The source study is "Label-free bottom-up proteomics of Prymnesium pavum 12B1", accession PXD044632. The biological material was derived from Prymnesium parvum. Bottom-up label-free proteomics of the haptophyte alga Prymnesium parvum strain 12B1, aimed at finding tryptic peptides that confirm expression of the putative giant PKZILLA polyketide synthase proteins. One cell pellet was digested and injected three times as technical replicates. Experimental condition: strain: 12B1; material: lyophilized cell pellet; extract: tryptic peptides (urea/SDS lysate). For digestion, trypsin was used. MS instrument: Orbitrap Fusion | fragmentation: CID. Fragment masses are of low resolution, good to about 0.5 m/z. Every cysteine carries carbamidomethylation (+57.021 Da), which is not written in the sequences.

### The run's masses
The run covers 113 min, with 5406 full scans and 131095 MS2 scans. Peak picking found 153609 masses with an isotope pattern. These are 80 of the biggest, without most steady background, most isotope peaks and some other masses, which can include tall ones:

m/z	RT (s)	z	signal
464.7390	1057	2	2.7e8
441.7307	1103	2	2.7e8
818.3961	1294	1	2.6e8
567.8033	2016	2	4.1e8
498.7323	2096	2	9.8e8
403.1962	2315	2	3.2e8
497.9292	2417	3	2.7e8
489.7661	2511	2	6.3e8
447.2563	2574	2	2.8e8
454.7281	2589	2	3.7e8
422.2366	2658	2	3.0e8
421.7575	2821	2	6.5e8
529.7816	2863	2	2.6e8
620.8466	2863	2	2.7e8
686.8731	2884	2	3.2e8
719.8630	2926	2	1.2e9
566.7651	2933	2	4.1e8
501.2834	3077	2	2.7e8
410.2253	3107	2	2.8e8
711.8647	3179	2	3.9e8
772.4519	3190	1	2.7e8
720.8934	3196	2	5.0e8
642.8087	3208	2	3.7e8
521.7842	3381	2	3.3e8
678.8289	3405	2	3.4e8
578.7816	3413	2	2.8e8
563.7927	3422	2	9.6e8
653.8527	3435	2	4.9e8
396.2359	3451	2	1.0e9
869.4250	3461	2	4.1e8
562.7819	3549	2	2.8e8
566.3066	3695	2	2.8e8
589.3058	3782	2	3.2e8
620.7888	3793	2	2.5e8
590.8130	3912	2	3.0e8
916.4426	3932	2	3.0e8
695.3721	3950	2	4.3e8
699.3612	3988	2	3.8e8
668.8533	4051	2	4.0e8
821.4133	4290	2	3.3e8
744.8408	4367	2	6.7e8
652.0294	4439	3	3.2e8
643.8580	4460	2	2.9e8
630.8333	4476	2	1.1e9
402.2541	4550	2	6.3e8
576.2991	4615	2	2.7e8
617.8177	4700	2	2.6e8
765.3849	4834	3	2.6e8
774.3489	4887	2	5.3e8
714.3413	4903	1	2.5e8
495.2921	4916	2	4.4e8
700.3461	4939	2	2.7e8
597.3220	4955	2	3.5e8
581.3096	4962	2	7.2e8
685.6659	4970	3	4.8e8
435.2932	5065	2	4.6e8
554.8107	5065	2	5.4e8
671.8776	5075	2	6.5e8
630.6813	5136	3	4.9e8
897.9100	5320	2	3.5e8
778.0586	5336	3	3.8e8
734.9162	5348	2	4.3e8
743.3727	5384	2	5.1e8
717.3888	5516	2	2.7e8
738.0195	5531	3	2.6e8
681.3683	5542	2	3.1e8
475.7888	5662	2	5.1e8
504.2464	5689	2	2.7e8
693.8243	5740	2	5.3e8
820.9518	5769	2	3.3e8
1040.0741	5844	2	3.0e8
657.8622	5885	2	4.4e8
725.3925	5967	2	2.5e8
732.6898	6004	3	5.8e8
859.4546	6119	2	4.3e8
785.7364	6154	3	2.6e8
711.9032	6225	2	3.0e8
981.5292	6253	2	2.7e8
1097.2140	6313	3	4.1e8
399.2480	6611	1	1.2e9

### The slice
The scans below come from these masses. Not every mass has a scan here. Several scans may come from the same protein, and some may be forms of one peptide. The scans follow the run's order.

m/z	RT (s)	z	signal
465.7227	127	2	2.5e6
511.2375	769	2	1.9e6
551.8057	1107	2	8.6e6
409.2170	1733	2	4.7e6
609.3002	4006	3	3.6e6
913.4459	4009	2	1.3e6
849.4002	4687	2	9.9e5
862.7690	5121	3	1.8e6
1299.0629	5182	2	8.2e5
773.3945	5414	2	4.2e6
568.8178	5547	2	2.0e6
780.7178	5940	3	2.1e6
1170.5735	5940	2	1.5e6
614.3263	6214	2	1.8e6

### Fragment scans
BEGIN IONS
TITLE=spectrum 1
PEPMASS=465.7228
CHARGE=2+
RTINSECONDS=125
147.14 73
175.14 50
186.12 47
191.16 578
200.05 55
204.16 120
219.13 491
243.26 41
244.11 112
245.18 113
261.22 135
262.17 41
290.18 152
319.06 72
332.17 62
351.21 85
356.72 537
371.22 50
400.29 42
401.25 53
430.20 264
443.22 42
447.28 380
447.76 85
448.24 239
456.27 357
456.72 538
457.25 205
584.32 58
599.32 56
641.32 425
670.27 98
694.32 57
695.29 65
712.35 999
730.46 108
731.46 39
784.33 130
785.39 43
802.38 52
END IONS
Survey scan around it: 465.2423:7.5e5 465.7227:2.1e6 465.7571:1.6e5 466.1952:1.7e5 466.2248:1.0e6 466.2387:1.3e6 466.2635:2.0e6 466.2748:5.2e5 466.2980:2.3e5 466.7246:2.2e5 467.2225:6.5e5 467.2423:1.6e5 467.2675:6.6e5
Ion assignments:
* 147.14 = y1
* 191.16 = a2
* 219.13 = b2
* 243.26 = y2-H2O
* 244.11 = y2-NH3
* 261.22 = y2
* 290.18 = b3
* 332.17 = y3
* 356.72 = y7 2+
* 430.20 = y8 2+
* 456.72 = p-H2O 2+
* 584.32 = y5
* 599.32 = b6
* 641.32 = y6
* 670.27 = b7
* 694.32 = y7-H2O
* 695.29 = y7-NH3
* 712.35 = y7
* 784.33 = b8
* 785.39 = b8 13C
Top hit: AFAGDHANK
Conf.: 0.99
From: Medium-chain specific acyl-CoA dehydrogenase, mitochondrial (AB1Y20_004922, A0AB34J0A0)

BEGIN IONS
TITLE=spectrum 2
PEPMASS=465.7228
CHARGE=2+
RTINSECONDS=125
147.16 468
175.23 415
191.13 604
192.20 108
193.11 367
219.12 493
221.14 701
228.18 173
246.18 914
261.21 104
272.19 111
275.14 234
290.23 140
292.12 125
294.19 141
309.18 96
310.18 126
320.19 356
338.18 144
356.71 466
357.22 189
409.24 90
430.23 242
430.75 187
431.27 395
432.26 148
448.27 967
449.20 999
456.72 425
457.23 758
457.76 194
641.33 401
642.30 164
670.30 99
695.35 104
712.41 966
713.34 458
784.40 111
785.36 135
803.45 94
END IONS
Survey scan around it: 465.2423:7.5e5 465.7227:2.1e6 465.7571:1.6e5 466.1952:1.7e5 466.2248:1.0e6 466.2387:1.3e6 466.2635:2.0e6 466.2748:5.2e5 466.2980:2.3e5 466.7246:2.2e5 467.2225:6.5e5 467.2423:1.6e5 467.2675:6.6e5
The same precursor as scan 1 and at about the same time. The peaks in common include that scan's b7, b8, y1, y2, y6, y7, y7 2+ and y8 2+.
Ion assignments:
* 147.16 = y1
* 191.13 = a2
* 219.12 = b2
* 261.21 = y2
* 272.19 = b3-H2O
* 290.23 = b3
* 356.71 = y7 2+
* 430.23 = y8 2+
* 456.72 = p-H2O 2+
* 641.33 = y6
* 642.30 = y6 13C
* 670.30 = b7
* 695.35 = y7-NH3
* 712.41 = y7
* 713.34 = y7 13C
* 784.40 = b8
Top hit: AFAGDHANK
Conf.: 0.99
From: Medium-chain specific acyl-CoA dehydrogenase, mitochondrial (AB1Y20_004922, A0AB34J0A0)

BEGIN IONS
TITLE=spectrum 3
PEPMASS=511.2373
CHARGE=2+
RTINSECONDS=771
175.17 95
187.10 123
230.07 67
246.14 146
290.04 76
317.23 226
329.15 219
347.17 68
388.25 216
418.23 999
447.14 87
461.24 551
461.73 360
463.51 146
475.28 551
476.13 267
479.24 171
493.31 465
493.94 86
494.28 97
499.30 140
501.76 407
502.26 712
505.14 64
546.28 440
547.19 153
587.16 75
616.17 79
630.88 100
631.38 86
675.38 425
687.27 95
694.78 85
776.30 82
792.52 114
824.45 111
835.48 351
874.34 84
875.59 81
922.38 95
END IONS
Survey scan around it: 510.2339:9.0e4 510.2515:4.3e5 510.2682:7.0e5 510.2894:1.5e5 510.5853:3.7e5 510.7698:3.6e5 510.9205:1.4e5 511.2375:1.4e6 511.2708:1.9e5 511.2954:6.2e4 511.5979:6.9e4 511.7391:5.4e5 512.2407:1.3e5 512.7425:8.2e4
Ion assignments:
* 175.17 = y1
* 187.10 = b2
* 246.14 = y2
* 317.23 = y3
* 329.15 = b3-H2O
* 347.17 = b3
* 388.25 = y4
* 418.23 = y8 2+
* 461.73 = y9 2+
* 475.28 = y5
* 502.26 = p-H2O 2+
* 546.28 = y6
* 616.17 = b6-H2O
* 675.38 = y7
* 687.27 = b7-H2O
* 776.30 = b8
* 835.48 = y8
* 922.38 = y9
Top hit: VSCEASAAAR
Conf.: 0.99
From: Uncharacterized protein (AB1Y20_006472, A0AB34J0R2)

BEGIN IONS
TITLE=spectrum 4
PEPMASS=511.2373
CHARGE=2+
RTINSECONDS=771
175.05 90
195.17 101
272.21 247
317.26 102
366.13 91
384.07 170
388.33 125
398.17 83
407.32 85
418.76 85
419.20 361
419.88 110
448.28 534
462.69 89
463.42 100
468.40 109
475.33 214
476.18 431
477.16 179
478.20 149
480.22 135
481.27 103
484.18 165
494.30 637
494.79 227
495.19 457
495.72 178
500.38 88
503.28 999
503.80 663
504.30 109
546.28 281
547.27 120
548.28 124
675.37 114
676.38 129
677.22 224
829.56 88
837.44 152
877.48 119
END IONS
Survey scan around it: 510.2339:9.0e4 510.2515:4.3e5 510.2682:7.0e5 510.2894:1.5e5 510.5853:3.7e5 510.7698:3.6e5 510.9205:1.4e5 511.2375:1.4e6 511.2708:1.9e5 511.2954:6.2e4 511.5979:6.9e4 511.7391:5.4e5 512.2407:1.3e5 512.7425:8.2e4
Same precursor as scan 3 and at about the same time. The peaks in common include scan 3's y1, y3, y4, y5, y6 and y7.
Ion assignments:
* 175.05 = y1
* 317.26 = y3
* 388.33 = y4
* 448.28 = a4
* 475.33 = y5
* 476.18 = b4
* 477.16 = b4 13C
* 546.28 = y6
* 675.37 = y7
Top hit: VSCEASAAAR
Conf.: 0.90
From: Uncharacterized protein (AB1Y20_006472, A0AB34J0R2)

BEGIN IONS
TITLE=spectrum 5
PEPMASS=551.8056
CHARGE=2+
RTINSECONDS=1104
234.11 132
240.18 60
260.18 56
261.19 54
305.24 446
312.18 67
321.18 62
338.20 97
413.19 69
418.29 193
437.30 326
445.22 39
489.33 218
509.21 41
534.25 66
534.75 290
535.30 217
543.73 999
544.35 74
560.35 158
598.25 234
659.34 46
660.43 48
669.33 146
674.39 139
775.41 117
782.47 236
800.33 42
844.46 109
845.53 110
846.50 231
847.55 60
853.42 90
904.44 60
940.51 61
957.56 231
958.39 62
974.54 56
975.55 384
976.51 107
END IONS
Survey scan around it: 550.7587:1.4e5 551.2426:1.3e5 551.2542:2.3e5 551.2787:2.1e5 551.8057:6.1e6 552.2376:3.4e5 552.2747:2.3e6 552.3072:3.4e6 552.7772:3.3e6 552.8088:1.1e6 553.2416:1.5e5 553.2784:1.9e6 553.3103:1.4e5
Ion assignments:
* 240.18 = b2-H2O
* 445.22 = y4
* 543.73 = p-NH3 2+
* 560.35 = y5
* 845.53 = y8
* 957.56 = y9-NH3
* 958.39 = y9-NH3 13C
* 974.54 = y9
Top hit: KEDVADGIKK
Conf.: 0.30
Not ruled out: KEGETGQILK - 0.25
The evidence is split between these peptides.
From: AAA+ ATPase domain-containing protein (AB1Y20_011151, A0AB34INS1), if the peptide is right

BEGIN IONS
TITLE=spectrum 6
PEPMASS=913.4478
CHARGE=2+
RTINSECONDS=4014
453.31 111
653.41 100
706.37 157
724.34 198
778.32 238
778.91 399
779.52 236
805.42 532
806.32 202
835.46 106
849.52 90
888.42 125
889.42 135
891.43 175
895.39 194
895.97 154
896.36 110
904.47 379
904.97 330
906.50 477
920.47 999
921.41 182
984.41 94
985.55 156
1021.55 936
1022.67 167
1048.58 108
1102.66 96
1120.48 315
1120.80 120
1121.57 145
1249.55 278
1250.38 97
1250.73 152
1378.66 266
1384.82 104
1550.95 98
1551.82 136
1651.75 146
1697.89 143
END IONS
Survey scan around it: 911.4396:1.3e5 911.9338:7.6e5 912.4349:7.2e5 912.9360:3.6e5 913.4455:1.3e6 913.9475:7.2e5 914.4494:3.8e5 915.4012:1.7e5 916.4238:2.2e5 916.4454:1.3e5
Ion assignments:
* 453.31 = y3
* 653.41 = y5
* 706.37 = b6
* 724.34 = y6
* 805.42 = b7
* 806.32 = b7 13C
* 849.52 = y15 2+
* 888.42 = b8-H2O
* 889.42 = b8-NH3
* 904.47 = p-H2O 2+
* 906.50 = b8
* 920.47 = y8
* 921.41 = y8 13C
* 985.55 = b9-H2O
* 1021.55 = y9
* 1022.67 = y9 13C
* 1102.66 = b10
* 1120.48 = y10
* 1249.55 = y11
* 1250.38 = y11 13C
* 1378.66 = y12
* 1651.75 = b15
* 1697.89 = y15
Top hit: KFTAEEVTPVAAEYDR
Conf.: 0.99
From: Medium-chain specific acyl-CoA dehydrogenase, mitochondrial (AB1Y20_004922, A0AB34J0A0)

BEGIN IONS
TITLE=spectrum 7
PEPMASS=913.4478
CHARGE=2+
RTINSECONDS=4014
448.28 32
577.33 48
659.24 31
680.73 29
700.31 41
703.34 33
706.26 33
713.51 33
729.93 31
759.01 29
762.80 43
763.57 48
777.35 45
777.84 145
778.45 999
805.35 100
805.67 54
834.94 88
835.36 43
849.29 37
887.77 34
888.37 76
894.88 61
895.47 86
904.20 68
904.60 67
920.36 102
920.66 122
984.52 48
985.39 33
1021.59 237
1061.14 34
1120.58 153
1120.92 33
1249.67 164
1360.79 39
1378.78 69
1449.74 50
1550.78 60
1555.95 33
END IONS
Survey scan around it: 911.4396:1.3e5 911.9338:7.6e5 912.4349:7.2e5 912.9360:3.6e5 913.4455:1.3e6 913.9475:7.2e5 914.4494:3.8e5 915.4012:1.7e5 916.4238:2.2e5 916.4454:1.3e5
The same precursor as scan 6 and at about the same time. The peaks in common include scan 6's y8, y9, y10, y11 and y12.
Ion assignments:
* 448.28 = b4
* 577.33 = b5
* 805.35 = b7 or y7-H2O
* 904.60 = p-H2O 2+
* 920.66 = y8
* 1021.59 = y9
* 1120.58 = y10
* 1249.67 = y11
* 1360.79 = y12-H2O
* 1378.78 = y12
* 1449.74 = y13
* 1550.78 = y14
Top hit: KFTAEEVTPVAAEYDR
Conf.: 0.99
From: Medium-chain specific acyl-CoA dehydrogenase, mitochondrial (AB1Y20_004922, A0AB34J0A0)

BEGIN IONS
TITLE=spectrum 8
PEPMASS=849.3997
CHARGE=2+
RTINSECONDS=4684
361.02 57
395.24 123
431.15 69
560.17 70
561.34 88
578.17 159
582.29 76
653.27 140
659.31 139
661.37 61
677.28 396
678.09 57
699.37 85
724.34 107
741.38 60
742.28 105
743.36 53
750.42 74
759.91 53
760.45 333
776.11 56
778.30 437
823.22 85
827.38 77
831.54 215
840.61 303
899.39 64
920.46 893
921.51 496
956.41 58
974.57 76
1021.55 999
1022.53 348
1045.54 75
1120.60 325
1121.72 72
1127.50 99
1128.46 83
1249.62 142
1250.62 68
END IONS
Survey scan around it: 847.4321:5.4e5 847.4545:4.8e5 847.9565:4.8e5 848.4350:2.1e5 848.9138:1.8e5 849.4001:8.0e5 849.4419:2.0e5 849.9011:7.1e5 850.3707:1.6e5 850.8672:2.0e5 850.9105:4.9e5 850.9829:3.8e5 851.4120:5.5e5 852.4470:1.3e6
Relative to scan 6, this peptide measures about 128.10 Da lighter. The peaks in common include that scan's y5, y6, y8, y9, y10 and y11. Shifted by that mass: that scan's b6 to 578.17 (b5 here), b7 to 677.28 (b6 here), b8 to 778.30 (b7 here), b10 to 974.57 (b9 here).
Ion assignments:
* 431.15 = b4-H2O
* 560.17 = b5-H2O
* 578.17 = b5
* 582.29 = y4
* 653.27 = y5
* 659.31 = b6-H2O
* 677.28 = b6
* 678.09 = b6 13C
* 724.34 = y6
* 750.42 = a7
* 760.45 = b7-H2O
* 776.11 = y14 2+
* 778.30 = b7
* 823.22 = y7
* 840.61 = p-H2O 2+
* 920.46 = y8
* 921.51 = y8 13C
* 956.41 = b9-H2O
* 974.57 = b9
* 1021.55 = y9
* 1022.53 = y9 13C
* 1045.54 = b10
* 1120.60 = y10
* 1121.72 = y10 13C
* 1249.62 = y11
* 1250.62 = y11 13C
Top hit: FTAEEVTPVAAEYDR
Conf.: 0.99
From: Medium-chain specific acyl-CoA dehydrogenase, mitochondrial (AB1Y20_004922, A0AB34J0A0)

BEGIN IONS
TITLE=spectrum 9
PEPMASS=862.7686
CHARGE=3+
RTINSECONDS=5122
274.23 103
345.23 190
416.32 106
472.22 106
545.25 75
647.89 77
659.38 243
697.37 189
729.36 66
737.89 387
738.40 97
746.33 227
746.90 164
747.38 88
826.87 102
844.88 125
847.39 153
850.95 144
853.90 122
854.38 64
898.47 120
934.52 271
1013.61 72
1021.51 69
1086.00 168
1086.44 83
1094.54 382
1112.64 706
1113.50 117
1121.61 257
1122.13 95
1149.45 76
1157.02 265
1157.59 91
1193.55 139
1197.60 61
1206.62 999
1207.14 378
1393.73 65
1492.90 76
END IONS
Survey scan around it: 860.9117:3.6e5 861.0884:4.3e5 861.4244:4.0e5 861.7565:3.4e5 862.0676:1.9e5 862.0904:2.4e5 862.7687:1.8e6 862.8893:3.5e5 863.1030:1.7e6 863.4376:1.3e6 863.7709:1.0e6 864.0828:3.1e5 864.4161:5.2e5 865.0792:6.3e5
Ion assignments:
* 274.23 = y2
* 345.23 = y3
* 416.32 = y4
* 545.25 = y5
* 659.38 = y6
* 697.37 = b13 2+
* 737.89 = y14 2+
* 746.33 = y7
* 746.90 = b14 2+
* 826.87 = b15 2+
* 844.88 = y16 2+
* 847.39 = y8
* 898.47 = b8
* 934.52 = y9
* 1013.61 = b9
* 1086.00 = b20 2+
* 1094.54 = y10
* 1112.64 = b10
* 1113.50 = b10 13C
* 1157.02 = b22 2+
* 1193.55 = y11
* 1197.60 = b23-H2O 2+
* 1206.62 = b23 2+
* 1393.73 = b13
* 1492.90 = b14
Top hit: LVDEALKEDVPLAVCSTSNEAAVR
Conf.: 0.99
From: Uncharacterized protein (AB1Y20_003306, A0AB34JDG9)

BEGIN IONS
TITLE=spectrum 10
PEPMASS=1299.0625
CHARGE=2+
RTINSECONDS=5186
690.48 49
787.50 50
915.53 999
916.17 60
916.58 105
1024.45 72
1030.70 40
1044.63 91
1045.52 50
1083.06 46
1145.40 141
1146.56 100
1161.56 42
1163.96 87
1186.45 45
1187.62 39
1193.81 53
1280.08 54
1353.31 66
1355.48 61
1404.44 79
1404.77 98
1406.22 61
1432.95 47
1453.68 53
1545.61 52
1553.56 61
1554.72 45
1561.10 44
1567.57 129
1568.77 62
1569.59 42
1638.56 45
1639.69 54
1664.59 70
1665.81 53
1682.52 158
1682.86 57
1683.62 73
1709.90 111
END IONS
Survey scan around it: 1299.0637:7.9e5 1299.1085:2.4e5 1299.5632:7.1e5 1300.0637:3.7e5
Ion assignments:
* 690.48 = y8
* 915.53 = y11
* 1024.45 = y21 2+
* 1044.63 = y12
* 1045.52 = y12 13C
* 1145.40 = y13
* 1146.56 = y13 13C
* 1404.77 = y15
* 1553.56 = b13
* 1554.72 = b13 13C
* 1567.57 = y16
* 1568.77 = y16 13C
* 1638.56 = y17
* 1639.69 = y17 13C
* 1664.59 = b14-H2O
* 1682.52 = b14
* 1709.90 = y18
Top hit: MCEEPLQAAYCVTEPGAGSDVGGAK
Conf.: 0.90
From: Medium-chain specific acyl-CoA dehydrogenase, mitochondrial (AB1Y20_004922, A0AB34J0A0)

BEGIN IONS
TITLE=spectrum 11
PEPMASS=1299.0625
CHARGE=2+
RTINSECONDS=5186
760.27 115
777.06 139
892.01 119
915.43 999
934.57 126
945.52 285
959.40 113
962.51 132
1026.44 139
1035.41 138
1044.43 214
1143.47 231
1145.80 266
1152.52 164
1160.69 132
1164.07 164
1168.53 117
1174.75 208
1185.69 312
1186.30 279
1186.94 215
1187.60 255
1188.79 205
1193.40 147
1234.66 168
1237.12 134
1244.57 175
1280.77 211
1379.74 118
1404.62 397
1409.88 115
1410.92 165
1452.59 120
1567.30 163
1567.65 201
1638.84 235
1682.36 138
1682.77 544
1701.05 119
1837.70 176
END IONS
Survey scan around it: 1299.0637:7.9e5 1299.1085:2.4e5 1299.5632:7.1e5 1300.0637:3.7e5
The same precursor as scan 10 and at about the same time. The peaks in common include that scan's b14, y11, y12, y15, y16 and y17.
Ion assignments:
* 760.27 = b6
* 915.43 = y11
* 959.40 = b8
* 1026.44 = y12-H2O
* 1044.43 = y12
* 1193.40 = b10
* 1244.57 = y14
* 1404.62 = y15
* 1452.59 = b12
* 1567.65 = y16
* 1638.84 = y17
* 1682.77 = b14
* 1837.70 = y19
Top hit: MCEEPLQAAYCVTEPGAGSDVGGAK
Conf.: 0.90
From: Medium-chain specific acyl-CoA dehydrogenase, mitochondrial (AB1Y20_004922, A0AB34J0A0)

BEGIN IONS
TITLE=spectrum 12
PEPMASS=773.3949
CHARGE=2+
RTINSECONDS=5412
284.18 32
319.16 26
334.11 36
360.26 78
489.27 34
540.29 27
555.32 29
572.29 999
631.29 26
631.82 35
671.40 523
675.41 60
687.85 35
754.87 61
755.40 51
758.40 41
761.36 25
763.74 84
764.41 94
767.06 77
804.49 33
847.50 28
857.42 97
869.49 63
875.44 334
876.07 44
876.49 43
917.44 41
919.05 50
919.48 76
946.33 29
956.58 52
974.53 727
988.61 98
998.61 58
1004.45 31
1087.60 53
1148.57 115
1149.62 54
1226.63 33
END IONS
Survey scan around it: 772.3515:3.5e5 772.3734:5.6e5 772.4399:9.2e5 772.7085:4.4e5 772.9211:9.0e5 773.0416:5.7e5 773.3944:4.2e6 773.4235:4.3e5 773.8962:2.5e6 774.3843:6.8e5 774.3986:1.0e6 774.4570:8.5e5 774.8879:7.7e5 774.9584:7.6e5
Ion assignments:
* 360.26 = y3
* 572.29 = y5
* 671.40 = y6
* 758.40 = b7-H2O
* 764.41 = p-H2O 2+
* 847.50 = a8
* 857.42 = b8-H2O
* 869.49 = y8
* 875.44 = b8
* 956.58 = b9-H2O
* 974.53 = b9
* 998.61 = y9
Top hit: GITFEEVVVPDANR
Conf.: 0.90
From: Medium-chain specific acyl-CoA dehydrogenase, mitochondrial (AB1Y20_004922, A0AB34J0A0)

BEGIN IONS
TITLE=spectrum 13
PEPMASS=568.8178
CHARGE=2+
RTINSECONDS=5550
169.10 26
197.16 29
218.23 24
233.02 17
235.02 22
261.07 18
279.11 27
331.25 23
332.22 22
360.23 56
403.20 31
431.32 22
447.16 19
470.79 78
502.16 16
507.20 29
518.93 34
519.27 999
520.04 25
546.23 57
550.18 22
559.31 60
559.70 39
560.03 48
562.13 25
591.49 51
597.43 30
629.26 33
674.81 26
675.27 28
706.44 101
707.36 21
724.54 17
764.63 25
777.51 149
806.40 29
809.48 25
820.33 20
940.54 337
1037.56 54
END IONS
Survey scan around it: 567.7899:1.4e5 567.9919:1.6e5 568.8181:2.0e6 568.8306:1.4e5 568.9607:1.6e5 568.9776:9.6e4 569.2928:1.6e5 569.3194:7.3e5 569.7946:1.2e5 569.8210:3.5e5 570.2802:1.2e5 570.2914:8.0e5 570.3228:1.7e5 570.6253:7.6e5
Ion assignments:
* 169.10 = a2
* 197.16 = b2
* 218.23 = y2
* 331.25 = y3
* 360.23 = b3
* 403.20 = a4
* 431.32 = b4
* 470.79 = y8 2+
* 519.27 = y9 2+
* 546.23 = b5
* 560.03 = p-H2O 2+
* 591.49 = y5
* 675.27 = b6-H2O
* 706.44 = y6
* 707.36 = y6 13C
* 777.51 = y7
* 806.40 = b7
* 940.54 = y8
* 1037.56 = y9
Top hit: VPYADFLIAK
Conf.: 0.99
From: Uncharacterized protein (AB1Y20_006472, A0AB34J0R2)

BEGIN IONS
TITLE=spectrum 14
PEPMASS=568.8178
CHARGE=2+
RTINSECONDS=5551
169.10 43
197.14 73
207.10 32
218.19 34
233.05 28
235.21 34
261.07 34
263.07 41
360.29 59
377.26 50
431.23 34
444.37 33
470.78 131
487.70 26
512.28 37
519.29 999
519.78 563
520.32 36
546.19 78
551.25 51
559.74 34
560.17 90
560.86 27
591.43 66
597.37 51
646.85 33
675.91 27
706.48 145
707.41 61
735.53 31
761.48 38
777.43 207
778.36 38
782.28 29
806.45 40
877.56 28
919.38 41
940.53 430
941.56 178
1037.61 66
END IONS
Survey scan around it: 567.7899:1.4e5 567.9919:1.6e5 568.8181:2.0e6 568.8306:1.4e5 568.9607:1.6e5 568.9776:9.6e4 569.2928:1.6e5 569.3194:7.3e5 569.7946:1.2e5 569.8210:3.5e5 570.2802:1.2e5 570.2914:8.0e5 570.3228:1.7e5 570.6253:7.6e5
The same precursor as scan 13 and at about the same time. Shared peaks include that scan's y2, y5, y6, y7, y8, y8 2+, y9 and y9 2+.
Ion assignments:
* 169.10 = a2
* 197.14 = b2
* 218.19 = y2
* 360.29 = b3
* 431.23 = b4
* 444.37 = y4
* 470.78 = y8 2+
* 519.29 = y9 2+
* 546.19 = b5
* 560.17 = p-H2O 2+
* 591.43 = y5
* 706.48 = y6
* 707.41 = y6 13C
* 777.43 = y7
* 778.36 = y7 13C
* 806.45 = b7
* 919.38 = b8
* 940.53 = y8
* 941.56 = y8 13C
* 1037.61 = y9
Top hit: VPYADFLIAK
Conf.: 0.99
From: Uncharacterized protein (AB1Y20_006472, A0AB34J0R2)

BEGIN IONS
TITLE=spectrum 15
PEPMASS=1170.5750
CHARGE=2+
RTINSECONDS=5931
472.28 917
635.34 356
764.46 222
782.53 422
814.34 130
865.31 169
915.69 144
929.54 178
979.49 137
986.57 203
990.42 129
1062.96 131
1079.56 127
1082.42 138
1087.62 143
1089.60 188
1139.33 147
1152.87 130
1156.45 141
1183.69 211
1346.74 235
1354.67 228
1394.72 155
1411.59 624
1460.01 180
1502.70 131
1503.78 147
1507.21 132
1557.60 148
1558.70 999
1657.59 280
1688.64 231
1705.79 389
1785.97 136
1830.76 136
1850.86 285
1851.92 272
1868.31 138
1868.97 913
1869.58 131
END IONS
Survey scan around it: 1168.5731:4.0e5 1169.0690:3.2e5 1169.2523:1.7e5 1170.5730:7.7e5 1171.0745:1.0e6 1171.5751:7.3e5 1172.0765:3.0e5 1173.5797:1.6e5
Ion assignments:
* 472.28 = y4
* 635.34 = y5
* 764.46 = y6 or b8-H2O
* 782.53 = b8
* 865.31 = y7
* 929.54 = b9
* 979.49 = y8
* 986.57 = b10
* 1183.69 = y10
* 1354.67 = y12
* 1394.72 = y13-NH3
* 1411.59 = y13
* 1558.70 = y14
* 1657.59 = y15
* 1705.79 = b17
* 1785.97 = y16
* 1850.86 = b18-H2O
* 1868.97 = b18
Top hit: VVADAVQVFGGNGFNTEYPVEK
Conf.: 0.99
From: Medium-chain specific acyl-CoA dehydrogenase, mitochondrial (AB1Y20_004922, A0AB34J0A0)

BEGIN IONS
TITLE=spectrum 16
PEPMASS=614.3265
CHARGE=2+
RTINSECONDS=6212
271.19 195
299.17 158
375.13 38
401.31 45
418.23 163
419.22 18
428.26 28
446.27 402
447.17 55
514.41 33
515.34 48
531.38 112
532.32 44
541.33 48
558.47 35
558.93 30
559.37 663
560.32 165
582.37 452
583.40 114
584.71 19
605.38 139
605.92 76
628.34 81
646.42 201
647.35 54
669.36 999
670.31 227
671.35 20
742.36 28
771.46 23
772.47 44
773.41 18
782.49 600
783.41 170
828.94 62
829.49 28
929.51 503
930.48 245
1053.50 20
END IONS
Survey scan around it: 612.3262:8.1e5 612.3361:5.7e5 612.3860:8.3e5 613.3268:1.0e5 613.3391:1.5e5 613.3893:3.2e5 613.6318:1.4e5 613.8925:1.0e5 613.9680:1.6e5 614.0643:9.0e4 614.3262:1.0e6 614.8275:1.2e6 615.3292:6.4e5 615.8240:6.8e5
Ion assignments:
* 271.19 = a4
* 299.17 = b4
* 418.23 = a5
* 428.26 = b5-H2O
* 446.27 = b5
* 447.17 = b5 13C
* 531.38 = a6
* 541.33 = b6-H2O
* 559.37 = b6
* 560.32 = b6 13C
* 582.37 = y4
* 583.40 = y4 13C
* 605.38 = p-H2O 2+
* 628.34 = b7-H2O
* 646.42 = b7
* 647.35 = b7 13C
* 669.36 = y5
* 670.31 = y5 13C
* 782.49 = y6
* 783.41 = y6 13C
* 929.51 = y7
* 930.48 = y7 13C
* 1053.50 = b10
Top hit: AGGLFLSPFYR
Conf.: 0.99
From: Uncharacterized protein (AB1Y20_006472, A0AB34J0R2)

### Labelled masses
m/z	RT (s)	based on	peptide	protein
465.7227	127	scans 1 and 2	AFAGDHANK	Medium-chain specific acyl-CoA dehydrogenase, mitochondrial (A0AB34J0A0)
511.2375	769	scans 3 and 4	VSCEASAAAR	Uncharacterized protein (A0AB34J0R2)
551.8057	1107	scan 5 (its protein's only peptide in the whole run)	KEDVADGIKK (only a guess)	AAA+ ATPase domain-containing protein (A0AB34INS1), if the peptide is right (rests on one peptide)
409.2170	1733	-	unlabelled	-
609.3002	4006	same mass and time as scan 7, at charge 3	KFTAEEVTPVAAEYDR	Medium-chain specific acyl-CoA dehydrogenase, mitochondrial (A0AB34J0A0)
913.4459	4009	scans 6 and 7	KFTAEEVTPVAAEYDR	Medium-chain specific acyl-CoA dehydrogenase, mitochondrial (A0AB34J0A0)
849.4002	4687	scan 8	FTAEEVTPVAAEYDR	Medium-chain specific acyl-CoA dehydrogenase, mitochondrial (A0AB34J0A0)
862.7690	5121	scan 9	LVDEALKEDVPLAVCSTSNEAAVR	Uncharacterized protein (A0AB34JDG9)
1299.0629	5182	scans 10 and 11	MCEEPLQAAYCVTEPGAGSDVGGAK	Medium-chain specific acyl-CoA dehydrogenase, mitochondrial (A0AB34J0A0)
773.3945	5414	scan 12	GITFEEVVVPDANR	Medium-chain specific acyl-CoA dehydrogenase, mitochondrial (A0AB34J0A0)
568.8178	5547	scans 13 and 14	VPYADFLIAK	Uncharacterized protein (A0AB34J0R2)
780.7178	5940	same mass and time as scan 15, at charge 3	VVADAVQVFGGNGFNTEYPVEK	Medium-chain specific acyl-CoA dehydrogenase, mitochondrial (A0AB34J0A0)
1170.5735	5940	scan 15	VVADAVQVFGGNGFNTEYPVEK	Medium-chain specific acyl-CoA dehydrogenase, mitochondrial (A0AB34J0A0)
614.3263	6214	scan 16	AGGLFLSPFYR	Uncharacterized protein (A0AB34J0R2)

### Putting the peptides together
- Scans 1, 2, 6, 7, 8, 10, 11, 12 and 15: 6 peptides of Medium-chain specific acyl-CoA dehydrogenase, mitochondrial (AB1Y20_004922, A0AB34J0A0). These scans cover residues 58-73, 153-177, 251-264 and 361-391 of its 427 residues.
- Scans 3, 4, 13, 14 and 16: 3 peptides of Uncharacterized protein (AB1Y20_006472, A0AB34J0R2). These scans cover residues 459-469, 570-579 and 661-670 of its 787 residues.